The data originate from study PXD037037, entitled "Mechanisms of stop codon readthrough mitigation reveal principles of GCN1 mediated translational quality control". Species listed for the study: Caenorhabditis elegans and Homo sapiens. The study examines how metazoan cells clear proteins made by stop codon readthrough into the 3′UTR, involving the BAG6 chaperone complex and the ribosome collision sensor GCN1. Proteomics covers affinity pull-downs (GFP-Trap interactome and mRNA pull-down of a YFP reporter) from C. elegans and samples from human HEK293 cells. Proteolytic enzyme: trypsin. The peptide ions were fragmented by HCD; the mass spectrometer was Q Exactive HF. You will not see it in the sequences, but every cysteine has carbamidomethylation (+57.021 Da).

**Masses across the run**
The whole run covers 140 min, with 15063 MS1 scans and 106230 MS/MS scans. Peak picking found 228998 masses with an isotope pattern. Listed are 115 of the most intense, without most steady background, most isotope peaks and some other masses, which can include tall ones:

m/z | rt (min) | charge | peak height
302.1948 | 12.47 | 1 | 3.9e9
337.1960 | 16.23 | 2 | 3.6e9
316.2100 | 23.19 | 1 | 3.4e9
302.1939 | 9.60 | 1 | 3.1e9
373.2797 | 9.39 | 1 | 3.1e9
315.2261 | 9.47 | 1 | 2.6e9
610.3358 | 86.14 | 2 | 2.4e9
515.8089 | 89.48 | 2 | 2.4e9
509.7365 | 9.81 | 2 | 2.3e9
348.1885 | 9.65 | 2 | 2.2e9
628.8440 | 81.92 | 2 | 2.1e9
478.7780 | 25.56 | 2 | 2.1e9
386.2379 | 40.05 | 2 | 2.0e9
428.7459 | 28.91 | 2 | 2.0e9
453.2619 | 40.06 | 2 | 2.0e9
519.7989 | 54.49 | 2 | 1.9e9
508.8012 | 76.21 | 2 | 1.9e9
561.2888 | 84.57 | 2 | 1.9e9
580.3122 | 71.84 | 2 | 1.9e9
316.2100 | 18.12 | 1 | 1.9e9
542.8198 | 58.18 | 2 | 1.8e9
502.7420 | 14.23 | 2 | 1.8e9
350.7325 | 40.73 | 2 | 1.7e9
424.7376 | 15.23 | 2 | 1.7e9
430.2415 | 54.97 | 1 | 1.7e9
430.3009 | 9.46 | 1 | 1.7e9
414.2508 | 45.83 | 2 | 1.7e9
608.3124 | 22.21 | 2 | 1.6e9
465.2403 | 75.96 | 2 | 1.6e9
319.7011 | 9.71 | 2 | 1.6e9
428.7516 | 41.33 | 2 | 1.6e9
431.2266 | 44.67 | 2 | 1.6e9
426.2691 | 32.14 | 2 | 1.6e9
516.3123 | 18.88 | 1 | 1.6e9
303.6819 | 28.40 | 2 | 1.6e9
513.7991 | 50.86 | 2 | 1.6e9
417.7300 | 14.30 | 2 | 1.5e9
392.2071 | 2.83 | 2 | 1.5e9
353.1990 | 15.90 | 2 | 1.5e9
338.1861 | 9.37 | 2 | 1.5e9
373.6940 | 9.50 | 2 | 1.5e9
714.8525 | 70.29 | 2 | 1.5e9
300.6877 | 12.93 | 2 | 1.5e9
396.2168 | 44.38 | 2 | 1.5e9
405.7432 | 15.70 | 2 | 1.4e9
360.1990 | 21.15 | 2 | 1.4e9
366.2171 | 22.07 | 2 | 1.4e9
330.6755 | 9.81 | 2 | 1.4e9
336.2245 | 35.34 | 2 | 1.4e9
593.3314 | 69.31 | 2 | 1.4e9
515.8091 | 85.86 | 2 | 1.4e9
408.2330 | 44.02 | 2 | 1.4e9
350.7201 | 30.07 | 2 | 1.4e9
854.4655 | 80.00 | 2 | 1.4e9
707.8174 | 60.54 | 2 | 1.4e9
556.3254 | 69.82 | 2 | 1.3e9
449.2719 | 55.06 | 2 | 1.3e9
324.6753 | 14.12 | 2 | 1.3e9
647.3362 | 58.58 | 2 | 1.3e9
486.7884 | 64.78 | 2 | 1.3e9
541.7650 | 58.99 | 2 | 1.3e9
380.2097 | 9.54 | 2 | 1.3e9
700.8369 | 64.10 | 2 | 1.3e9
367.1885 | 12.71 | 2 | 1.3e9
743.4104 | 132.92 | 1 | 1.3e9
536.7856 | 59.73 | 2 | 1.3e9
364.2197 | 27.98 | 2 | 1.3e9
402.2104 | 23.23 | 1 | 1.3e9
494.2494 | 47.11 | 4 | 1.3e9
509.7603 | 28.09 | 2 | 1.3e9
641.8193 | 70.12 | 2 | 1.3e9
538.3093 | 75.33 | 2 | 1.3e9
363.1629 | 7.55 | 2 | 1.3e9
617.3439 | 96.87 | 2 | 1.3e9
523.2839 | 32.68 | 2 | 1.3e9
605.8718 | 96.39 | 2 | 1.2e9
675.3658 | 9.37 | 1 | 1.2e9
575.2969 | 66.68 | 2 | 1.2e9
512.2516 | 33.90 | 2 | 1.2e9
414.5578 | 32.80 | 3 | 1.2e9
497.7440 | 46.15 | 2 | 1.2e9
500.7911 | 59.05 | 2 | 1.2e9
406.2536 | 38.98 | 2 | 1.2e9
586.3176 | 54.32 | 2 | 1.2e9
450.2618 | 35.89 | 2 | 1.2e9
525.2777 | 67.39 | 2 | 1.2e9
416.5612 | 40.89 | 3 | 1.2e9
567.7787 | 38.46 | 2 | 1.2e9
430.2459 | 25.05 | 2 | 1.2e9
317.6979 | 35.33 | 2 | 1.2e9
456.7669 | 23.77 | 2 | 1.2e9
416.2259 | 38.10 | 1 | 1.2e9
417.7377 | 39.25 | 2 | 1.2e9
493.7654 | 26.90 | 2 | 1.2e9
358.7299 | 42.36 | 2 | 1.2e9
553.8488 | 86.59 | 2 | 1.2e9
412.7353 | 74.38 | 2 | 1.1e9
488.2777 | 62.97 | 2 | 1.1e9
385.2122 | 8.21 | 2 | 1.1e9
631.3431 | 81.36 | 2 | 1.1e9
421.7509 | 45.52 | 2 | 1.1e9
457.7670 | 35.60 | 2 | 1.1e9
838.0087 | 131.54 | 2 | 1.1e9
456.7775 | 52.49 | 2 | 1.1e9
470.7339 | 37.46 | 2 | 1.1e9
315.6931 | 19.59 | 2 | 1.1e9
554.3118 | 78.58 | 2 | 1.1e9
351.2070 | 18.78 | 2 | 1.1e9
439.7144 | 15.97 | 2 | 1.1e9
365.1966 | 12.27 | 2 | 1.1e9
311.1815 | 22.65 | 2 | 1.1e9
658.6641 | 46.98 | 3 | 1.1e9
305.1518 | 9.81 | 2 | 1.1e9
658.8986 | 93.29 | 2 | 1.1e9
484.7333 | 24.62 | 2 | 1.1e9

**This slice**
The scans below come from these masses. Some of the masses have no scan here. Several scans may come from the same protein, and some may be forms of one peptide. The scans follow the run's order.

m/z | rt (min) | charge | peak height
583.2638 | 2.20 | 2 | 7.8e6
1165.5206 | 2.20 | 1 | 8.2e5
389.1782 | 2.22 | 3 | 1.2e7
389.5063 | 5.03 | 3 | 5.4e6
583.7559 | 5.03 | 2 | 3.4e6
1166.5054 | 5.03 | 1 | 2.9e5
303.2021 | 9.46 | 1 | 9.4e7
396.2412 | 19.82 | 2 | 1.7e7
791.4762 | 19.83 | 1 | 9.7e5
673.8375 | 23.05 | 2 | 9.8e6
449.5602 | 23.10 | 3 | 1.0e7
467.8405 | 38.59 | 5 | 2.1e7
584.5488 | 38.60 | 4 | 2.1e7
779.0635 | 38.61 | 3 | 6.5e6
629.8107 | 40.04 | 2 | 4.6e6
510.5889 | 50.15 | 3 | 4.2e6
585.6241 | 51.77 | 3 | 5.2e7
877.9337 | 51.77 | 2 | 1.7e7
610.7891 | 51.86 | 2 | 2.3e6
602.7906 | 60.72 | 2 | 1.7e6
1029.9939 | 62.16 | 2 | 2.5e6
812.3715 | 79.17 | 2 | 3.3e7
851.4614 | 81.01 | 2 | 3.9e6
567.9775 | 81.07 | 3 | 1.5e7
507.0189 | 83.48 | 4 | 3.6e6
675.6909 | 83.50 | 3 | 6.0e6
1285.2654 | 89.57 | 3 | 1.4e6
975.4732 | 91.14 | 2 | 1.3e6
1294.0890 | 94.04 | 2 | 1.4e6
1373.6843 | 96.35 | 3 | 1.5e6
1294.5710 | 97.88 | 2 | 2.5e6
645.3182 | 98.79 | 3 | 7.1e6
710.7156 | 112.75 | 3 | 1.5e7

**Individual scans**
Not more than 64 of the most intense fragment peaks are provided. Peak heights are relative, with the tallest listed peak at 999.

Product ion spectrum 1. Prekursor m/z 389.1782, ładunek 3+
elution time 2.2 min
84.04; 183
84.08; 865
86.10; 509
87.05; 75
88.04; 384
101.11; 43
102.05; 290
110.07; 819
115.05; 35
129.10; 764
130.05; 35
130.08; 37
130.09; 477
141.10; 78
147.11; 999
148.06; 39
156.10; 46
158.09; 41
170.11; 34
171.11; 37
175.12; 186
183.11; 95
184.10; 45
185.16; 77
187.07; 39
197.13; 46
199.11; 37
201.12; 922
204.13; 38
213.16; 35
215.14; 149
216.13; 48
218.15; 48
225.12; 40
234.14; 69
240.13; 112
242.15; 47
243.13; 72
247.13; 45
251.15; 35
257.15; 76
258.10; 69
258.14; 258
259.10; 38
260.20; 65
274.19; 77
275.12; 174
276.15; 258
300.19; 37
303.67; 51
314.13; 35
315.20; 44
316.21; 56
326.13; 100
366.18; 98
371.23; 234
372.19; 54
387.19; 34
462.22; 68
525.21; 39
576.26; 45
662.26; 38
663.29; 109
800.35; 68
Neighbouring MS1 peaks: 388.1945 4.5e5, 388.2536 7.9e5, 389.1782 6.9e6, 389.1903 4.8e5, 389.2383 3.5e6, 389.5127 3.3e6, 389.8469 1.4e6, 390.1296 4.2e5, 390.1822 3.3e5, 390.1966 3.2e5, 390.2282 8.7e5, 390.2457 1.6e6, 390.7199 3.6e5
Peak identities:
mz,ion
147.11,y_1
276.15,y_2
462.22,y_4
576.26,y_5
663.29,y_6
800.35,y_7
366.18,b_3
129.10,y_1-H2O
130.09,y_1-NH3
258.14,y_2-H2O
387.19,y_3-H2O
88.04,a_1
201.12,a_2
187.07,int(GE)
247.13,int(HH-CO)
251.15,int(LH)
275.12,int(HH)
84.04,immonium E-H2O
84.08,immonium K-NH3
86.10,immonium L/I
87.05,immonium N
101.11,immonium K
102.05,immonium E
110.07,immonium H
Possible sequences:
#1 DLHHSNGEEK [99%]

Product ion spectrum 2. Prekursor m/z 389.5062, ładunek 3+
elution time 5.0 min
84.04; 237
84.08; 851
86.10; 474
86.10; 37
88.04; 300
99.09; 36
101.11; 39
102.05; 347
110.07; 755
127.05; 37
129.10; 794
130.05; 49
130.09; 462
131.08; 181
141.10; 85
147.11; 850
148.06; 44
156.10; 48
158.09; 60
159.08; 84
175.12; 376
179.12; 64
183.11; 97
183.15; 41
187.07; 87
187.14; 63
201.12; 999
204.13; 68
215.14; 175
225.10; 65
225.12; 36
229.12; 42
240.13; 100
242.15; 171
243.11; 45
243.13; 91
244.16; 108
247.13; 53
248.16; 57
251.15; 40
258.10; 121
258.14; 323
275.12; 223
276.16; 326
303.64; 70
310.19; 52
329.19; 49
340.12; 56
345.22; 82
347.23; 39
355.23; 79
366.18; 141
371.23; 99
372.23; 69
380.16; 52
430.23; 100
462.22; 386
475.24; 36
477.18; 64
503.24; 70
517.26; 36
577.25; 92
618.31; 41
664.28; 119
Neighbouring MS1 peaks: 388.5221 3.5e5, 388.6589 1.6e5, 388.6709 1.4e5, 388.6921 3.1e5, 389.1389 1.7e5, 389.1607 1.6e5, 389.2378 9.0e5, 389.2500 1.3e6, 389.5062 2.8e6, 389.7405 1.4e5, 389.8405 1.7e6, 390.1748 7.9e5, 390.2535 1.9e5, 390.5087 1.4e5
Against scan 1, this peptide measures about 0.98 Da heavier. Recurring here: scan 1's b_3, y_1, y_2 and y_4. Moved by the same mass: scan 1's y_5 to 577.25, y_6 to 664.28.
Peak identities:
mz,ion
147.11,y_1
276.16,y_2
462.22,y_4
577.25,y_5
664.28,y_6
229.12,b_2
366.18,b_3
503.24,b_4
129.10,y_1-H2O
130.09,y_1-NH3
258.14,y_2-H2O
88.04,a_1
201.12,a_2
475.24,a_4
159.08,int(GE-CO)
187.07,int(GE)
225.10,int(HS)
247.13,int(HH-CO)
251.15,int(LH)
275.12,int(HH)
340.12,int(HSN(+0.98))
477.18,int(HHSN(+0.98))
84.04,immonium E-H2O
84.08,immonium K-NH3
86.10,immonium L/I
101.11,immonium K
102.05,immonium E
110.07,immonium H
Possible sequences:
#1 DLHHSN(+0.98)GEEK [99%]

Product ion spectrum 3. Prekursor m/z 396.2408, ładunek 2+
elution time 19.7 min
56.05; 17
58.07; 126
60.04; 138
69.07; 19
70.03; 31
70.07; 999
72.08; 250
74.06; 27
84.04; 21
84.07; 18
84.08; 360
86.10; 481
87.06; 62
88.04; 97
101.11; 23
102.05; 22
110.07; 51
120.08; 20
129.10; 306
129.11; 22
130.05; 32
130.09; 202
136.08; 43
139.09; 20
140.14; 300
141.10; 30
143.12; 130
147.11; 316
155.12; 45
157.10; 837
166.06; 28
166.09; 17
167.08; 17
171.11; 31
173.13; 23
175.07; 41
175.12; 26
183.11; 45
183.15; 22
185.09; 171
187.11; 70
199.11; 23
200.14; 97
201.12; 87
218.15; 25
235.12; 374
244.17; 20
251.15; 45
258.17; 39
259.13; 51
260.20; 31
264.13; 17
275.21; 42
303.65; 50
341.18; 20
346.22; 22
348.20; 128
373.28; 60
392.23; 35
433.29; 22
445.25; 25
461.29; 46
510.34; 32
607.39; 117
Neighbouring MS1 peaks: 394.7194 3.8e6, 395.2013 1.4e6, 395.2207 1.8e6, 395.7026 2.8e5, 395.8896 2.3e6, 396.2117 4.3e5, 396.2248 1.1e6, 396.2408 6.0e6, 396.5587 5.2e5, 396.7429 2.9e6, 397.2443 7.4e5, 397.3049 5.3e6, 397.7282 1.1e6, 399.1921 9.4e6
Peak identities:
mz,ion
147.11,y_1
260.20,y_2
373.28,y_3
510.34,y_4
607.39,y_5
185.09,b_2
129.10,y_1-H2O
130.09,y_1-NH3
167.08,b_2-H2O
264.13,b_3-H2O
60.04,a_1
157.10,a_2
235.12,int(PH)
251.15,int(HL)
348.20,int(PHL)
445.25,int(PPHL)
461.29,int(PHLI)
70.07,immonium P
84.08,immonium K-NH3
86.10,immonium L/I
101.11,immonium K
110.07,immonium H
Possible sequences:
#1 SPPHLIK [99%]

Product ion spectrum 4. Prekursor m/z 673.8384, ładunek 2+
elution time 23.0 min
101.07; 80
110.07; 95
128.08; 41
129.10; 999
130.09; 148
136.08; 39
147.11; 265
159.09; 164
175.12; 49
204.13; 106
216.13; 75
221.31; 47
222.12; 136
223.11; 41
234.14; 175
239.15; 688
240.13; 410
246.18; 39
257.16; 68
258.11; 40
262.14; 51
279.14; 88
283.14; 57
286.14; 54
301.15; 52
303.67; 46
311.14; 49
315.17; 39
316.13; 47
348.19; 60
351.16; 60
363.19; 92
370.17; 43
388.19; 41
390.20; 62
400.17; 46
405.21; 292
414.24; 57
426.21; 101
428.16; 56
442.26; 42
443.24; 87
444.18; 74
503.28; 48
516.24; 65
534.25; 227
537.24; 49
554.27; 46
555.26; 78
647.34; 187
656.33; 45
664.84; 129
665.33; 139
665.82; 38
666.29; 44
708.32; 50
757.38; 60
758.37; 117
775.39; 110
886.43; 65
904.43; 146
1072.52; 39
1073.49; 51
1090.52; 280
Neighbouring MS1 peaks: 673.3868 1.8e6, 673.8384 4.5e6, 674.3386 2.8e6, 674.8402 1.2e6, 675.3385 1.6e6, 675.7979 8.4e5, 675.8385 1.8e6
Peak identities:
mz,ion
147.11,y_1
234.14,y_2
348.19,y_3
405.21,y_4
534.25,y_5
647.34,y_6
775.39,y_7
904.43,y_8
1090.52,y_9
257.16,b_2
443.24,b_3
129.10,y_1-H2O
130.09,y_1-NH3
216.13,y_2-H2O
388.19,y_4-NH3
516.24,y_5-H2O
315.17,y_6-H2O++
757.38,y_7-H2O
758.37,y_7-NH3
886.43,y_8-H2O
1073.49,y_9-NH3
537.24,y_9-NH3++
239.15,b_2-H2O
240.13,b_2-NH3
426.21,b_3-NH3
554.27,b_4-H2O
555.26,b_4-NH3
101.07,a_1
664.84,prec-H2O++
665.33,prec-NH3++
258.11,int(EQ)
316.13,int(WE)
444.18,int(WEQ)
159.09,immonium W
Possible sequences:
#1 QKWEQIEGNSK [99%]

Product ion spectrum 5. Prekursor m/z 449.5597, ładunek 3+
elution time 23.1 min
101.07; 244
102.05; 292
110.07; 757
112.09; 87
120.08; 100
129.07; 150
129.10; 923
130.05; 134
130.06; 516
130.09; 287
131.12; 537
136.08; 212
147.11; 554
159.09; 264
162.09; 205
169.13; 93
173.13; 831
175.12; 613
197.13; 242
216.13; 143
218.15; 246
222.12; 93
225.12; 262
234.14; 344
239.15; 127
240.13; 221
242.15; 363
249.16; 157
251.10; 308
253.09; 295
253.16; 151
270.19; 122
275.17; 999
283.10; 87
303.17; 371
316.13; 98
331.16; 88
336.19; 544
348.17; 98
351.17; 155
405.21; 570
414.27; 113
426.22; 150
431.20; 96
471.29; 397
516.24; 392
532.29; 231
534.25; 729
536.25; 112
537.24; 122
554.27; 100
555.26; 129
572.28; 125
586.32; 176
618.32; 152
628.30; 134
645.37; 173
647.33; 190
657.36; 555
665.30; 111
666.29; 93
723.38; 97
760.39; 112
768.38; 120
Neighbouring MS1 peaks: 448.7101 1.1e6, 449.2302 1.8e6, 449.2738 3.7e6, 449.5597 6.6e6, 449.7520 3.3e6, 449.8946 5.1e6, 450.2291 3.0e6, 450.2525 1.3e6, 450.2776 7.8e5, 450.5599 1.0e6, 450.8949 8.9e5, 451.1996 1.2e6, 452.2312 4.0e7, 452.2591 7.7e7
The same neutral mass as scan 4, in a different charge state and at about the same time. Recurring here: that scan's y_1, y_2, y_4, y_5 and y_6.
Peak identities:
mz,ion
147.11,y_1
234.14,y_2
405.21,y_4
534.25,y_5
647.33,y_6
222.12,b_3++
572.28,b_4
129.10,y_1-H2O
130.09,y_1-NH3
216.13,y_2-H2O
331.16,y_3-NH3
516.24,y_5-H2O
537.24,y_9-NH3++
239.15,b_2-H2O
240.13,b_2-NH3
120.08,b_2-H2O++
426.22,b_3-NH3
554.27,b_4-H2O
555.26,b_4-NH3
101.07,a_1
102.05,immonium E
159.09,immonium W
Possible sequences:
#1 QKWEQIEGNSK [99%]

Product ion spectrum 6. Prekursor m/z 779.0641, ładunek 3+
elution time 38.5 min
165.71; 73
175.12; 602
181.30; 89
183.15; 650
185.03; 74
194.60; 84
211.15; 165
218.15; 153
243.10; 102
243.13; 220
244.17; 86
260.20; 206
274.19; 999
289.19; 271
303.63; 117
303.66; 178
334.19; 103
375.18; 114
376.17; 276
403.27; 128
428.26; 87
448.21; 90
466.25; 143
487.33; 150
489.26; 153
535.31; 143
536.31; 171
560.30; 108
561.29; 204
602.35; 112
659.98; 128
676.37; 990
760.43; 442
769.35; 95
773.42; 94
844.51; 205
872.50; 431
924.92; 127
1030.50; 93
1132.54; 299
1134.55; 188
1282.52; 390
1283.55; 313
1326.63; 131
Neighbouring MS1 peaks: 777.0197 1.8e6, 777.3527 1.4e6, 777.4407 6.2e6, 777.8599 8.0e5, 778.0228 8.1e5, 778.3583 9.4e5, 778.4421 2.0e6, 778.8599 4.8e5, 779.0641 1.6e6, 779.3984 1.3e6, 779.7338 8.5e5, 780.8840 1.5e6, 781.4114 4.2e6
Peak identities:
mz,ion
260.20,y_2
487.33,y_4
244.17,y_4++
602.35,y_5
1326.63,y_11
211.15,b_2
676.37,b_6
773.42,b_7
872.50,b_8
924.92,b_16++
183.15,a_2
844.51,a_8
Possible sequences:
#1 PIPRPDPVHNNEETHDQVLK [90%]

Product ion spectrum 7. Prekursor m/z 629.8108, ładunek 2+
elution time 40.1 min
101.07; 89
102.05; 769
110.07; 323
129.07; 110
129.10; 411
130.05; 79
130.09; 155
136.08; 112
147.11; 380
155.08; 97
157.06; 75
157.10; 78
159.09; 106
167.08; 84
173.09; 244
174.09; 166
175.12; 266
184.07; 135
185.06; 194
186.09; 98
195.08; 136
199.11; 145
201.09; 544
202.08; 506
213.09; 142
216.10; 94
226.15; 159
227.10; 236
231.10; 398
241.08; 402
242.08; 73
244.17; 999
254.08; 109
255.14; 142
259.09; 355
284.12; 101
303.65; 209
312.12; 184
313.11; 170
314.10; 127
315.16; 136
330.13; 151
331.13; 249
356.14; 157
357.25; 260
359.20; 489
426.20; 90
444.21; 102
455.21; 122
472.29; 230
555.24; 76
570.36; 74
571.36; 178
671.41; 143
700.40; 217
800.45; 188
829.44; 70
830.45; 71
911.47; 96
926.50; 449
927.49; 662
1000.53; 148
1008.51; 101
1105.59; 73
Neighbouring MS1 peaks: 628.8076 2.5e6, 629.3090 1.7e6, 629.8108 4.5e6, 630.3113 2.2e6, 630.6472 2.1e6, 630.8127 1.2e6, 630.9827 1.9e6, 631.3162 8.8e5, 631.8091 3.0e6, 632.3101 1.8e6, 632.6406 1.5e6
Peak identities:
mz,ion
147.11,y_1
244.17,y_2
357.25,y_3
570.36,y_5
671.41,y_6
800.45,y_7
1000.53,y_9
259.09,b_2
330.13,b_3
129.10,y_1-H2O
130.09,y_1-NH3
226.15,y_2-H2O
241.08,b_2-H2O
312.12,b_3-H2O
102.05,a_1
231.10,a_2
315.16,int(TNV)
444.21,int(ETNV)
Possible sequences:
#1 EEAEETNVLPK [99%]

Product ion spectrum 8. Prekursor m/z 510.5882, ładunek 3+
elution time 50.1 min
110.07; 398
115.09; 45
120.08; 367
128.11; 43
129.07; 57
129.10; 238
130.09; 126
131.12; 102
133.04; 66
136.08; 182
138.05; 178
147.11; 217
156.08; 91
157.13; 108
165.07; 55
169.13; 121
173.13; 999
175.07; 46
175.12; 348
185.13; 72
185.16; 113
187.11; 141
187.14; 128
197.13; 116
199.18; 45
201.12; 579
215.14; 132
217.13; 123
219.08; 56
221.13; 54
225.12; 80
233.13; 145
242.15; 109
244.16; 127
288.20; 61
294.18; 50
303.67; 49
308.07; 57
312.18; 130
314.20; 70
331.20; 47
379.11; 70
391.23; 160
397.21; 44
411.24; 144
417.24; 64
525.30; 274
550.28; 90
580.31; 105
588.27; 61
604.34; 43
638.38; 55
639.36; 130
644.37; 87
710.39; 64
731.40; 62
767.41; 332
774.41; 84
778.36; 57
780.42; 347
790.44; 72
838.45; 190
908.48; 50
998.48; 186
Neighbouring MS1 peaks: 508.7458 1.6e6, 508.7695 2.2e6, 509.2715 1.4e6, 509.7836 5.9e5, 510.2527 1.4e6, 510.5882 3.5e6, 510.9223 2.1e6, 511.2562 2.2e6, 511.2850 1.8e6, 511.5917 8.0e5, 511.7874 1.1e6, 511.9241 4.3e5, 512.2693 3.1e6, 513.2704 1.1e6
Peak identities:
mz,ion
175.12,y_1
312.18,y_2
411.24,y_3
639.36,y_5
710.39,y_6
767.41,y_7
838.45,y_8
998.48,y_9
201.12,b_2
314.20,b_3
173.13,a_2
379.11,int(AM(+15.99)C)
110.07,immonium H
133.04,immonium C(cam)
Possible sequences:
#1 SLLAM(+15.99)CAGAEVVHR [99%]

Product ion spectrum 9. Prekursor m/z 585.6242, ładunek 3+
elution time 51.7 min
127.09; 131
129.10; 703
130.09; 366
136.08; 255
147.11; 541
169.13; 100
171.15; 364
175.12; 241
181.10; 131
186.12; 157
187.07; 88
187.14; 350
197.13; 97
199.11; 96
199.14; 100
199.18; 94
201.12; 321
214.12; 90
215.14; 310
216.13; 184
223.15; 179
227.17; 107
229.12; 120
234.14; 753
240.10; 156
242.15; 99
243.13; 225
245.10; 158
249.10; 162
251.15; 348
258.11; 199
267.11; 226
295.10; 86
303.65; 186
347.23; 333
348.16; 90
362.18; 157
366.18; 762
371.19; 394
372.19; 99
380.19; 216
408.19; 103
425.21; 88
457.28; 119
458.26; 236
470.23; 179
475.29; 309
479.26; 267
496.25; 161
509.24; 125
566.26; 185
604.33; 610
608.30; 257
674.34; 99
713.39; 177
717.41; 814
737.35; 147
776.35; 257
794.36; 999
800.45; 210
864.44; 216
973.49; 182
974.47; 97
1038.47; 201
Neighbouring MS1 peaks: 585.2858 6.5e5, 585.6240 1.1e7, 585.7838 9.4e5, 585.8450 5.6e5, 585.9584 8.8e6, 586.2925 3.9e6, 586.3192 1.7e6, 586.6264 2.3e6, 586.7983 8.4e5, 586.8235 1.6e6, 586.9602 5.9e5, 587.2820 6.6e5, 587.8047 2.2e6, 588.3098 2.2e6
Peak identities:
mz,ion
147.11,y_1
234.14,y_2
347.23,y_3
475.29,y_4
604.33,y_5
717.41,y_6
864.44,y_7
229.12,b_2
366.18,b_3
479.26,b_4
608.30,b_5
737.35,b_6
794.36,b_7
129.10,y_1-H2O
130.09,y_1-NH3
216.13,y_2-H2O
457.28,y_4-H2O
458.26,y_4-NH3
800.45,y_7-CH4SO
348.16,b_3-H2O
776.35,b_7-H2O
201.12,a_2
187.07,int(EG)
215.14,int(LE-CO)
223.15,int(HL-CO)
240.10,int(EQ-H2O)
242.15,int(QL)
243.13,int(LE)
245.10,int(PM(+15.99))
249.10,int(EH-H2O)
251.15,int(HL)
258.11,int(EQ)
267.11,int(EH)
362.18,int(EHL-H2O)
371.19,int(IEQ)
380.19,int(EHL)
509.24,int(EHLE)
Possible sequences:
#1 VEHLEEGPM(+15.99)IEQLSK [99%]

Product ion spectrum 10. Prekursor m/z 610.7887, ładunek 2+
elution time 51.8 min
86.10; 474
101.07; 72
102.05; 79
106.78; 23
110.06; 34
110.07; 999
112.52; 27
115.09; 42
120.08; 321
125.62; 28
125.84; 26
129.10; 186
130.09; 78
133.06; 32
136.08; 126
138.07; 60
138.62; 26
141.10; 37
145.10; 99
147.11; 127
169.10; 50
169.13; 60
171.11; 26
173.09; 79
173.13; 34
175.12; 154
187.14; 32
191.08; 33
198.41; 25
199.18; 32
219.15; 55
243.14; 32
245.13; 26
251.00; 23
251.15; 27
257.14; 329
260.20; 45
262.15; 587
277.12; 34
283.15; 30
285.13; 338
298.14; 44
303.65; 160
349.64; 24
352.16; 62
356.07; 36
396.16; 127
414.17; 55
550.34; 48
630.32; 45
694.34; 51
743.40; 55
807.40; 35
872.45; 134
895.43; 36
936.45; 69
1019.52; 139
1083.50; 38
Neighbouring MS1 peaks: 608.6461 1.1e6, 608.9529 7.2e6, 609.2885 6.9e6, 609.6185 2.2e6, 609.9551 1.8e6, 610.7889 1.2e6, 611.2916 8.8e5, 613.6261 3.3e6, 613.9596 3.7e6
Peak identities:
mz,ion
175.12,y_1
262.15,y_2
807.40,y_7
936.45,y_8
1083.50,y_9
285.13,b_2
414.17,b_3
245.13,y_2-NH3
630.32,y_6-CH4SO
743.40,y_7-CH4SO
872.45,y_8-CH4SO
1019.52,y_9-CH4SO
396.16,b_3-H2O
895.43,b_8-CH4SO
257.14,a_2
171.11,int(IG)
277.12,int(FE)
86.10,immonium L/I
102.05,immonium E
110.07,immonium H
120.08,immonium F
Possible sequences:
#1 HFELM(+15.99)IGDSR [99%]

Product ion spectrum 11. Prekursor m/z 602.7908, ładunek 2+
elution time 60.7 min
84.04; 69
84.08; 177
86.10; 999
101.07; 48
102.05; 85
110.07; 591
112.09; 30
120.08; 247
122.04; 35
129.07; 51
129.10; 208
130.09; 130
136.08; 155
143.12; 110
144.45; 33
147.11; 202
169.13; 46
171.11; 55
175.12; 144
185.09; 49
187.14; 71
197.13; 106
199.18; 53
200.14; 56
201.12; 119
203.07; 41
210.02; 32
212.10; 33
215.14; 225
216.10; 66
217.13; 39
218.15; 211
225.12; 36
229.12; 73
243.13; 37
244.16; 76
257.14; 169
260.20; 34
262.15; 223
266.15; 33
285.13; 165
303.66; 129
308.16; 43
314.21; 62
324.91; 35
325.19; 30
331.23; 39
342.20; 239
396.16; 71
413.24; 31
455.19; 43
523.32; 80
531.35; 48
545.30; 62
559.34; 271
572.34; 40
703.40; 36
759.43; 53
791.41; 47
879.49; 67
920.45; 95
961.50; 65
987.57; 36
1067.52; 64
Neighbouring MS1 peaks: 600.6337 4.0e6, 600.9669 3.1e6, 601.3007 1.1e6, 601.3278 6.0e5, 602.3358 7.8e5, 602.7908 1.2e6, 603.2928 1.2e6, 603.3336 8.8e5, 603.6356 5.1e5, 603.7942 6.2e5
Compared with scan 10, the neutral mass is about 16.00 Da lighter. The peaks in common include that scan's b_2, y_1 and y_2. Moved by the same mass: scan 10's y_7 to 791.41, y_8 to 920.45, y_9 to 1067.52.
Peak identities:
mz,ion
175.12,y_1
262.15,y_2
791.41,y_7
920.45,y_8
1067.52,y_9
285.13,b_2
396.16,b_3-H2O
257.14,a_2
84.04,immonium E-H2O
86.10,immonium L/I
102.05,immonium E
110.07,immonium H
112.09,immonium R-NH3
120.08,immonium F
Possible sequences:
#1 HFELMIGDSR [98%]

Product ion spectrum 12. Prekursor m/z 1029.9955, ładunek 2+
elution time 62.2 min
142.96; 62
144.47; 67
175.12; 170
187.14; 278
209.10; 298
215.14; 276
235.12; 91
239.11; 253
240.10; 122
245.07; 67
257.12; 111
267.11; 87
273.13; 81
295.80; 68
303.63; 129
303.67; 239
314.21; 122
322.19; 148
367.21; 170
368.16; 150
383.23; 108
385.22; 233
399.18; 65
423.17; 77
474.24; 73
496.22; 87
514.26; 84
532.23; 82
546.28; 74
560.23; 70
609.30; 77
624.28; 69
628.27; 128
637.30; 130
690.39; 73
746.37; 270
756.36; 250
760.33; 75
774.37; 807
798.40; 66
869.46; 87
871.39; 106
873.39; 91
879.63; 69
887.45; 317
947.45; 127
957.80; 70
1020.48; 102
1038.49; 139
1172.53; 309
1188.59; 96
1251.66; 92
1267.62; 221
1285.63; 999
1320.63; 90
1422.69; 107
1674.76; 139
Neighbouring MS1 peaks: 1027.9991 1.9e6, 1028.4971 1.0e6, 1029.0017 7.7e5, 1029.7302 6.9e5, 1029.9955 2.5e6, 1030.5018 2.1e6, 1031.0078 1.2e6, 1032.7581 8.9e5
Peak identities:
mz,ion
385.22,y_3
514.26,y_4
887.45,y_7
1188.59,y_10
1422.69,y_12
873.39,y_14++
215.14,b_2
314.21,b_3
474.24,b_4
637.30,b_5
774.37,b_6
1172.53,b_10
1285.63,b_11
1674.76,b_14
367.21,y_3-H2O
869.46,y_7-H2O
756.36,b_6-H2O
1267.62,b_11-H2O
187.14,a_2
746.37,a_6
235.12,int(HP)
239.11,int(HT)
267.11,int(EH)
368.16,int(EHT)
423.17,int(VCY)
560.23,int(VCYH)
628.27,int(PYEHT)
Possible sequences:
#1 TIVCYHPSVDIPYEHTK [99%]

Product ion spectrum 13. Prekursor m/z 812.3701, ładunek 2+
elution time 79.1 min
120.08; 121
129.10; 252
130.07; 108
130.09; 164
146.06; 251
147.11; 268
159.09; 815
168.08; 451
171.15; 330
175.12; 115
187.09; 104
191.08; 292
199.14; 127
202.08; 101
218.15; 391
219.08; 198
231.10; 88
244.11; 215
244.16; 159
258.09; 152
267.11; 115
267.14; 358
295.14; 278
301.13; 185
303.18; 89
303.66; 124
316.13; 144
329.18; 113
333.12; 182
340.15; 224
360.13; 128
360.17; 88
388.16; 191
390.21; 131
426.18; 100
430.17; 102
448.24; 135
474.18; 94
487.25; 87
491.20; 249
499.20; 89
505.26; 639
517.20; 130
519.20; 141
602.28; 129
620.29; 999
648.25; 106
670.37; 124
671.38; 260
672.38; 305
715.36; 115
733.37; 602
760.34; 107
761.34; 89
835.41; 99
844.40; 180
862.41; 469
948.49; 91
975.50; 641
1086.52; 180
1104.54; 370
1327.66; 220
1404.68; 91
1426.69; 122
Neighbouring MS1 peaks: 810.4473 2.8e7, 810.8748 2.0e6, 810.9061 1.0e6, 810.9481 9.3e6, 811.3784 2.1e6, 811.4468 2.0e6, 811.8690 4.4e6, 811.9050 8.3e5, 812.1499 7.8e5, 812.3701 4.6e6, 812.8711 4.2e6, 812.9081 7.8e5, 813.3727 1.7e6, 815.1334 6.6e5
Peak identities: no ion series assigned
Possible sequences: no confident match

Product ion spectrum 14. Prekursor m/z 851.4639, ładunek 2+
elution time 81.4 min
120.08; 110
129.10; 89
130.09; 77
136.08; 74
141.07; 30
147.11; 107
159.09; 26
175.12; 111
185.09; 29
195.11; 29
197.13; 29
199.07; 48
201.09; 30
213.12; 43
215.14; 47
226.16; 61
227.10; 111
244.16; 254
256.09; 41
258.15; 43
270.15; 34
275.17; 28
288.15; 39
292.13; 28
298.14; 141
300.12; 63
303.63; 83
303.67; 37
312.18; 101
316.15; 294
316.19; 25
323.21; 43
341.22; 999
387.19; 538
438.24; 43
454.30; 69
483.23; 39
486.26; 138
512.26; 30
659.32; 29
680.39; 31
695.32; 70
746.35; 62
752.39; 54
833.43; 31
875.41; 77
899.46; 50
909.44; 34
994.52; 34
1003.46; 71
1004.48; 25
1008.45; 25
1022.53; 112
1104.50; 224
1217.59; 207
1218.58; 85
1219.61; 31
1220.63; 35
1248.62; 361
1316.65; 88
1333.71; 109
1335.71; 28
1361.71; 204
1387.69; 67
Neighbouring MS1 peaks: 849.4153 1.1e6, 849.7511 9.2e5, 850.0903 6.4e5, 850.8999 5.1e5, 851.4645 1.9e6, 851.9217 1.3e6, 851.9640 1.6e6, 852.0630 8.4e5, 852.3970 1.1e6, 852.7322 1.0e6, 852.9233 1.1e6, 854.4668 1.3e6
Peak identities:
mz,ion
147.11,y_1
244.16,y_2
341.22,y_3
454.30,y_4
680.39,y_6
483.23,b_3
695.32,b_5
909.44,b_7
1022.53,b_8
1248.62,b_10
1361.71,b_11
129.10,y_1-H2O
130.09,y_1-NH3
226.16,y_2-H2O
323.21,y_3-H2O
1220.63,a_10
1333.71,a_11
136.08,immonium Y
Possible sequences:
#1 YYRPDLTIPEIPPK [99%]

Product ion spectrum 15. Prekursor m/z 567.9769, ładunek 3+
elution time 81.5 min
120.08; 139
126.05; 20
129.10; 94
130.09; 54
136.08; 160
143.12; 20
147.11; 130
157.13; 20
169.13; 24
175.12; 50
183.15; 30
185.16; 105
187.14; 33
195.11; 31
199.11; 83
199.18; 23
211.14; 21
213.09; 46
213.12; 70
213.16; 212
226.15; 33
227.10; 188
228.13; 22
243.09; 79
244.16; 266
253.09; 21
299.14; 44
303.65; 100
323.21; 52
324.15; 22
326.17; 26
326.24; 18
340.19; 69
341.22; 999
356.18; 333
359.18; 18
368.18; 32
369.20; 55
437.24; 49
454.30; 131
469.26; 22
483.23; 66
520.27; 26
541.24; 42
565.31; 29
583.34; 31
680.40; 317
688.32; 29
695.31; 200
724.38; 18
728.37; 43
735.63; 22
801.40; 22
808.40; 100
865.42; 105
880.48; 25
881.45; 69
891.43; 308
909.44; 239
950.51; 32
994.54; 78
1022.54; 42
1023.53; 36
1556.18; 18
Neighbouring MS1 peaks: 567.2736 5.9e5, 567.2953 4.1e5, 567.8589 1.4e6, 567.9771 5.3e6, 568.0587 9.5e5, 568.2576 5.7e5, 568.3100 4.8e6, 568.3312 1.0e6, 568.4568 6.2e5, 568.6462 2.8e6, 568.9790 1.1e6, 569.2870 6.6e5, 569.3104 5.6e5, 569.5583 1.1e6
Same neutral mass as scan 14, at another charge and at about the same time. The peaks in common include scan 14's b_5, b_7, b_8, y_1, y_2, y_3, y_4 and y_6.
Peak identities:
mz,ion
147.11,y_1
244.16,y_2
341.22,y_3
454.30,y_4
583.34,y_5
680.40,y_6
483.23,b_3
695.31,b_5
808.40,b_6
909.44,b_7
1022.54,b_8
129.10,y_1-H2O
130.09,y_1-NH3
226.15,y_2-H2O
323.21,y_3-H2O
891.43,b_7-H2O
299.14,a_2
881.45,a_7
183.15,int(IP-CO)
195.11,int(PP)
199.11,int(PE-CO)
211.14,int(IP)
213.09,int(PD)
227.10,int(PE)
326.17,int(PDL)
340.19,int(IPE)
437.24,int(PEIP)
136.08,immonium Y
Possible sequences:
#1 YYRPDLTIPEIPPK [99%]

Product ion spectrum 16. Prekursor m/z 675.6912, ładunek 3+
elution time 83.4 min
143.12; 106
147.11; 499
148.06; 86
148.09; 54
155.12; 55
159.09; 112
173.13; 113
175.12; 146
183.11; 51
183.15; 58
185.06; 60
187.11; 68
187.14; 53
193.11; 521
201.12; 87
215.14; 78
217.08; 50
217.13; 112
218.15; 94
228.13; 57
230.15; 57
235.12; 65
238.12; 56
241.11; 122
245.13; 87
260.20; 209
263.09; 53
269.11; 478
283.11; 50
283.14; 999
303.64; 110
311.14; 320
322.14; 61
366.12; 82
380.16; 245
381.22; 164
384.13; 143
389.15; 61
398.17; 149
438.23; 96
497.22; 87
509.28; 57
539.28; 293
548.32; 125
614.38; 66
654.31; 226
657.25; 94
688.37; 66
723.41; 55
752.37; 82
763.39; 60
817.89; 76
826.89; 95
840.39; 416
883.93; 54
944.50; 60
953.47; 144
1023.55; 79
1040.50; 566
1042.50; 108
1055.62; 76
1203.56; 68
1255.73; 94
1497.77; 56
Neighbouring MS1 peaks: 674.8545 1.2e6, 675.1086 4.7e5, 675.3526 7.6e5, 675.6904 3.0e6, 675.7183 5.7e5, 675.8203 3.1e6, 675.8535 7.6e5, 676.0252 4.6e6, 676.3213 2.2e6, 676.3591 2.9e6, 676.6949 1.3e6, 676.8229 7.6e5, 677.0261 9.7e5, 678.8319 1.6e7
Peak identities:
mz,ion
147.11,y_1
260.20,y_2
187.14,y_3++
614.38,y_6
1055.62,y_10
1255.73,y_12
944.50,y_17++
269.11,b_2
384.13,b_3
497.22,b_4
657.25,b_5
826.89,b_15++
366.12,b_3-H2O
817.89,b_15-H2O++
241.11,a_2
389.15,int(DLC)
Possible sequences:
#1 HMDLCLTVVDRAPGSLIK [99%]

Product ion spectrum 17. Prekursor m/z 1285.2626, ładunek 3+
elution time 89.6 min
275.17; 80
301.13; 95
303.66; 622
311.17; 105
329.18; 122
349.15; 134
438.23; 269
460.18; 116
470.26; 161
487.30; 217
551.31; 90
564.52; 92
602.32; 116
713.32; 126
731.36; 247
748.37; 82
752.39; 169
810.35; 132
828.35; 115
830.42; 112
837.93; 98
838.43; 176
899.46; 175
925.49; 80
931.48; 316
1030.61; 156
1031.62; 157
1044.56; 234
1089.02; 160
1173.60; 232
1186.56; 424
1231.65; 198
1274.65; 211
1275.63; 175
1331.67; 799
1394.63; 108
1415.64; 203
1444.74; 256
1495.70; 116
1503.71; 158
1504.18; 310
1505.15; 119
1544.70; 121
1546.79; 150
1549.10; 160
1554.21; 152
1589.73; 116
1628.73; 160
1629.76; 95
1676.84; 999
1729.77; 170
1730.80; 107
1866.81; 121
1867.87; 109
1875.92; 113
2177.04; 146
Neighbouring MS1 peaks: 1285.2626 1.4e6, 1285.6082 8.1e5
Peak identities:
mz,ion
487.30,y_4
602.32,y_5
301.13,b_2
899.46,b_7
1495.70,b_12
748.37,b_12++
1544.70,b_27++
470.26,y_4-NH3
2177.04,y_20-H2O
1089.02,y_20-H2O++
Possible sequences:
#1 HYLQPLFLGHCEYTSDTWGVSPEGAEIYN(+0.98)QIAR selected as M+1 [50%]
#2 another sequence or form [50%]

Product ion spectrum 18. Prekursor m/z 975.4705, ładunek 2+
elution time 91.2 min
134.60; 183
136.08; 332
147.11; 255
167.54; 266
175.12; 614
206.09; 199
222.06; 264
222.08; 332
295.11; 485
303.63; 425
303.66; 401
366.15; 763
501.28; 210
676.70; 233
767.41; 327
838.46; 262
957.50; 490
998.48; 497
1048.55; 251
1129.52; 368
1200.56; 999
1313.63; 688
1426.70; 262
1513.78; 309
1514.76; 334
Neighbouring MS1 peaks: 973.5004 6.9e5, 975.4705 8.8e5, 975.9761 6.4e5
Compared with scan 8, the neutral mass is about 420.18 Da heavier. Shared peaks include scan 8's y_1, y_7, y_8 and y_9.
Peak identities:
mz,ion
175.12,y_1
767.41,y_7
838.46,y_8
998.48,y_9
1129.52,y_10
1200.56,y_11
1313.63,y_12
1513.78,y_14
295.11,b_2
366.15,b_3
Possible sequences:
#1 M(+15.99)FAASLLAMCAGAEVVHR [99%]

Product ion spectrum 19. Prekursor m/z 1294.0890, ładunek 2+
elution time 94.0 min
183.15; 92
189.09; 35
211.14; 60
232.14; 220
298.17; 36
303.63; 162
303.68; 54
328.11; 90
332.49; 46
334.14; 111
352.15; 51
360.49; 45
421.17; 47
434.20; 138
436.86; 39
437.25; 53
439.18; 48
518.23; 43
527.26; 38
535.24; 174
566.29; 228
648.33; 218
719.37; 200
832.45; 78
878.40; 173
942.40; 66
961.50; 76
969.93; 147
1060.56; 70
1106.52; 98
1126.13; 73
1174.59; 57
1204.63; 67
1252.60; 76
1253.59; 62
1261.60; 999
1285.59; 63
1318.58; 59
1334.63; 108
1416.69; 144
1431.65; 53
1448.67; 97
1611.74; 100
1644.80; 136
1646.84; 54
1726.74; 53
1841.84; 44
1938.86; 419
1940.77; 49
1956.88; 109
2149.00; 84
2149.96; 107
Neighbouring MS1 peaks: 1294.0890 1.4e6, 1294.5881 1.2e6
Peak identities:
mz,ion
232.14,y_2
434.20,y_4
535.24,y_5
648.33,y_6
719.37,y_7
832.45,y_8
961.50,y_9
1060.56,y_10
1174.59,y_11
1334.63,y_12
1448.67,y_13
1611.74,y_14
1726.74,y_15
1938.86,y_17
969.93,y_17++
2149.00,y_19
189.09,b_2
352.15,b_3
439.18,b_4
1431.65,y_13-NH3
334.14,b_3-H2O
421.17,b_4-H2O
518.23,b_5-H2O
1285.59,prec-NH3++
183.15,int(PL-CO)
211.14,int(PL)
298.17,int(SPL)
328.11,int(PDD)
Possible sequences:
#1 STYSPLPDDYNCNVELALTSDGR [90%]

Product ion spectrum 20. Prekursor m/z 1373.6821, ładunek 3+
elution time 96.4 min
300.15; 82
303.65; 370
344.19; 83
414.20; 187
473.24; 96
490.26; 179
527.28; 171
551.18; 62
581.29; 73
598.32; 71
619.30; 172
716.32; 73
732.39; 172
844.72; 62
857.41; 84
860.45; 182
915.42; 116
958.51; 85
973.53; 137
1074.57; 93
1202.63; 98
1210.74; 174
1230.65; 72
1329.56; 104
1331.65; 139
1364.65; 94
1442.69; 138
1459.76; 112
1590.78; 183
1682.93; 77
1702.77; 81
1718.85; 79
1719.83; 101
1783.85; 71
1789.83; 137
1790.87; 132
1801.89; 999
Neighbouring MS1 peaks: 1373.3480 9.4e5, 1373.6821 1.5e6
Peak identities: no ion series assigned
Possible sequences: no reliable match

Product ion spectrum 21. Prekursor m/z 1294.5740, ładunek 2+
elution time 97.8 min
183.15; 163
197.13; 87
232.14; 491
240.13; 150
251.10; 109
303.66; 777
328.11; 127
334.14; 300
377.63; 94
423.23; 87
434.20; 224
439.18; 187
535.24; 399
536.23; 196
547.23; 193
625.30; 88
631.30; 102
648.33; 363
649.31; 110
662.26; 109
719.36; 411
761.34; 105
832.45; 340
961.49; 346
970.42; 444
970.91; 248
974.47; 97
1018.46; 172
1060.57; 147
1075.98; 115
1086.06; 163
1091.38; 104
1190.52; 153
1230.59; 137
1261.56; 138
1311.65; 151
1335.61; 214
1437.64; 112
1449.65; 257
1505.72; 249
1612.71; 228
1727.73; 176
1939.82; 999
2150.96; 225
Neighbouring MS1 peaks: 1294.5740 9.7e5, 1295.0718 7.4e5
Against scan 19, this peptide measures about 0.97 Da heavier. The peaks in common include scan 19's y_2, y_4, y_5, y_6, y_7, y_8, y_9 and y_10. Moved by the same mass: scan 19's y_12 to 1335.61, y_13 to 1449.65, y_14 to 1612.71, y_15 to 1727.73, y_17 to 1939.82.
Peak identities:
mz,ion
232.14,y_2
434.20,y_4
535.24,y_5
648.33,y_6
719.36,y_7
832.45,y_8
961.49,y_9
1060.57,y_10
1335.61,y_12
1449.65,y_13
1612.71,y_14
1727.73,y_15
1939.82,y_17
970.42,y_17++
439.18,b_4
536.23,b_5
649.31,b_6
1018.46,y_18-NH3++
334.14,b_3-H2O
631.30,b_6-H2O
251.10,int(YS)
328.11,int(PDD)
Possible sequences:
#1 STYSPLPDDYNCN(+0.98)VELALTSDGR [98%]

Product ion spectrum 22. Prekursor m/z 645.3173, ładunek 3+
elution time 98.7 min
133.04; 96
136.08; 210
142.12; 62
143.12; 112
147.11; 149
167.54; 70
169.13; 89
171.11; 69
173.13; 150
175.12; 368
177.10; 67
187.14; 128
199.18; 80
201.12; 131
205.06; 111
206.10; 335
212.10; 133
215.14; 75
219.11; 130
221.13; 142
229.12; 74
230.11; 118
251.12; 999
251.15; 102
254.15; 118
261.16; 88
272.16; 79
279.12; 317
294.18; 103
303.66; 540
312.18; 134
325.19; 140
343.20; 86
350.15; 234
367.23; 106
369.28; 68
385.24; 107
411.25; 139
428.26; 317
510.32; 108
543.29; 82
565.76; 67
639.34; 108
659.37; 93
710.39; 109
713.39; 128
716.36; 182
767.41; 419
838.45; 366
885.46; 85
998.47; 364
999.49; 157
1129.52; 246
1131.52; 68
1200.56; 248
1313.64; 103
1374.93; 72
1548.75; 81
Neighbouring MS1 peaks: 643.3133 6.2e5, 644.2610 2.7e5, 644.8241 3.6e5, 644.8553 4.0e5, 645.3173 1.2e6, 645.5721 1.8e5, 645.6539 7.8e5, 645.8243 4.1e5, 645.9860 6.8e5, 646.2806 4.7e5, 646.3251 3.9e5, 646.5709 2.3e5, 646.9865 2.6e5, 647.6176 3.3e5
Against scan 18, this peptide measures about 16.00 Da lighter. Recurring here: that scan's y_1, y_7, y_8, y_10, y_11 and y_12. Moved by the same mass: that scan's b_2 to 279.12, b_3 to 350.15.
Peak identities:
mz,ion
175.12,y_1
312.18,y_2
411.25,y_3
510.32,y_4
710.39,y_6
767.41,y_7
838.45,y_8
1129.52,y_10
1200.56,y_11
1313.64,y_12
279.12,b_2
350.15,b_3
251.12,a_2
173.13,int(SL-CO)
201.12,int(SL)
212.10,int(AAS-H2O)
219.11,int(FA)
229.12,int(EV)
230.11,int(AAS)
254.15,int(ASL-H2O)
272.16,int(ASL)
343.20,int(AASL)
385.24,int(ASLL)
133.04,immonium C(cam)
Possible sequences:
#1 MFAASLLAMCAGAEVVHR [99%]

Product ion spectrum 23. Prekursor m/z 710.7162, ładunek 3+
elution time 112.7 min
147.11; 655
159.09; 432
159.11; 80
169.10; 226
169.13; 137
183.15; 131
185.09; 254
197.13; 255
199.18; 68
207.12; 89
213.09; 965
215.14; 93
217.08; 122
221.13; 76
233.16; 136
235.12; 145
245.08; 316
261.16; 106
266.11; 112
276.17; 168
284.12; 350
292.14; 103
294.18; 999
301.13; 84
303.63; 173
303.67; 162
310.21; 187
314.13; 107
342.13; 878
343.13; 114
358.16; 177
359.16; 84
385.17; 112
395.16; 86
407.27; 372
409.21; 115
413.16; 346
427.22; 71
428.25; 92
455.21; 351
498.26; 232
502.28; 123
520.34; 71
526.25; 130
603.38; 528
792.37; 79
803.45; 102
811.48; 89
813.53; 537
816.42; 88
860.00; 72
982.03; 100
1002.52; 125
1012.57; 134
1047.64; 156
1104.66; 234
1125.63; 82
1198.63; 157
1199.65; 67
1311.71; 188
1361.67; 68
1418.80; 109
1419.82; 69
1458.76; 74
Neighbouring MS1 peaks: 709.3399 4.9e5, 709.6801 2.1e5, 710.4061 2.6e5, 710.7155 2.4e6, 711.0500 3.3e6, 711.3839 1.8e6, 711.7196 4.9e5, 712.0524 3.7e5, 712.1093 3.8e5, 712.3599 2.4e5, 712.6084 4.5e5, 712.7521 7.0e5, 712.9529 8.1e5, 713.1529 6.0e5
Peak identities:
mz,ion
147.11,y_1
294.18,y_2
407.27,y_3
603.38,y_5
813.53,y_7
1047.64,y_9
1104.66,y_10
1418.80,y_13
169.10,b_2
284.12,b_3
413.16,b_4
526.25,b_5
276.17,y_2-H2O
266.11,b_3-H2O
395.16,b_4-H2O
498.26,a_5
169.13,int(PV-CO)
185.09,int(PD-CO)
197.13,int(PV)
207.12,int(PH-CO)
213.09,int(PD)
217.08,int(DE-CO)
233.16,int(IF-CO)
235.12,int(PH)
245.08,int(DE)
261.16,int(IF)
292.14,int(GPH)
301.13,int(WN)
310.21,int(IPV)
342.13,int(PDE)
358.16,int(DEL)
455.21,int(PDEL)
159.09,immonium W
Possible sequences:
#1 APDELWNSLGPHPIPVIFK [99%]

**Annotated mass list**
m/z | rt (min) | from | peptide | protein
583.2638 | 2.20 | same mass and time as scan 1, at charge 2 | DLHHSNGEEK | GALNT2
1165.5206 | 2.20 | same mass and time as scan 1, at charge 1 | DLHHSNGEEK | GALNT2
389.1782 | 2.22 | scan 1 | DLHHSNGEEK | GALNT2
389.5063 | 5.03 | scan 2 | DLHHSN(+0.98)GEEK | GALNT2
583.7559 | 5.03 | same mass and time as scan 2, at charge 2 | DLHHSN(+0.98)GEEK | GALNT2
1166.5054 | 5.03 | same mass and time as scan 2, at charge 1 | DLHHSN(+0.98)GEEK | GALNT2
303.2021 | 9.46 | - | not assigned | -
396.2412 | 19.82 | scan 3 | SPPHLIK | GALNT2 (or a close relative)
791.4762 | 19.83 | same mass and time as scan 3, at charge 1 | SPPHLIK | GALNT2 (or a close relative)
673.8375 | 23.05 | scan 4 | QKWEQIEGNSK | GALNT2
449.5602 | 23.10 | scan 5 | QKWEQIEGNSK | GALNT2
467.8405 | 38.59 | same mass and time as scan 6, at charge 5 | PIPRPDPVHNNEETHDQVLK | MRPL42
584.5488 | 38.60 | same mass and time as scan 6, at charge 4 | PIPRPDPVHNNEETHDQVLK | MRPL42
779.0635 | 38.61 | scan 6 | PIPRPDPVHNNEETHDQVLK | MRPL42
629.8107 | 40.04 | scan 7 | EEAEETNVLPK | PDCD11
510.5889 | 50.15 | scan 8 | SLLAM(+15.99)CAGAEVVHR | UQCC6
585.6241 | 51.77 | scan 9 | VEHLEEGPM(+15.99)IEQLSK | MRPL42
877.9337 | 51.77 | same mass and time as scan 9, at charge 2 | VEHLEEGPM(+15.99)IEQLSK | MRPL42
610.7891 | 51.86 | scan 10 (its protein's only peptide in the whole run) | HFELM(+15.99)IGDSR | TEFM (rests on one peptide)
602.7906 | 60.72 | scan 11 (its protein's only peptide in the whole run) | HFELMIGDSR | TEFM (rests on one peptide)
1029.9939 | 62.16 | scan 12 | TIVCYHPSVDIPYEHTK | MRPL42
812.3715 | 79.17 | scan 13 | not assigned | -
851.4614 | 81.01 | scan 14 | YYRPDLTIPEIPPK | UQCC6
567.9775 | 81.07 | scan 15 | YYRPDLTIPEIPPK | UQCC6
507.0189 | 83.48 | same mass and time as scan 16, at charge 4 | HMDLCLTVVDRAPGSLIK | GALNT2
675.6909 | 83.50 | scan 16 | HMDLCLTVVDRAPGSLIK | GALNT2
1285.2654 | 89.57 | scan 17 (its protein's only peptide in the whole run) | HYLQPLFLGHCEYTSDTWGVSPEGAEIYN(+0.98)QIAR selected as M+1 (uncertain) | let-711, if the peptide is right (rests on one peptide)
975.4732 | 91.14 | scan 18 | M(+15.99)FAASLLAMCAGAEVVHR | UQCC6
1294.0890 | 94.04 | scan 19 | STYSPLPDDYNCNVELALTSDGR | MRPL42
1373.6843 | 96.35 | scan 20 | not assigned | -
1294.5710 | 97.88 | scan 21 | STYSPLPDDYNCN(+0.98)VELALTSDGR | MRPL42
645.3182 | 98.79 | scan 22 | MFAASLLAMCAGAEVVHR | UQCC6
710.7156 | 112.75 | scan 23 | APDELWNSLGPHPIPVIFK | EXTL2

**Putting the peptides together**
- Scans 1, 2, 3, 4, 5 and 16: 4 peptides of Polypeptide N-acetylgalactosaminyltransferase 2 (GALNT2, Q10471, Homo sapiens). These scans cover residues 55-64, 163-169, 492-509 and 520-530 of its 571 residues. 1 of the peptides could also come from a close relative.
- Scans 6, 9, 12, 19 and 21: 4 peptides of Large ribosomal subunit protein mL42 (MRPL42, Q9Y6G3, Homo sapiens). These scans cover residues 34-93 and 100-114 of its 142 residues.
- Scans 8, 14, 15, 18 and 22: 3 peptides of Ubiquinol-cytochrome c reductase complex assembly factor 6 (UQCC6, Q69YU5, Homo sapiens). These scans cover residues 13-44 of its 71 residues.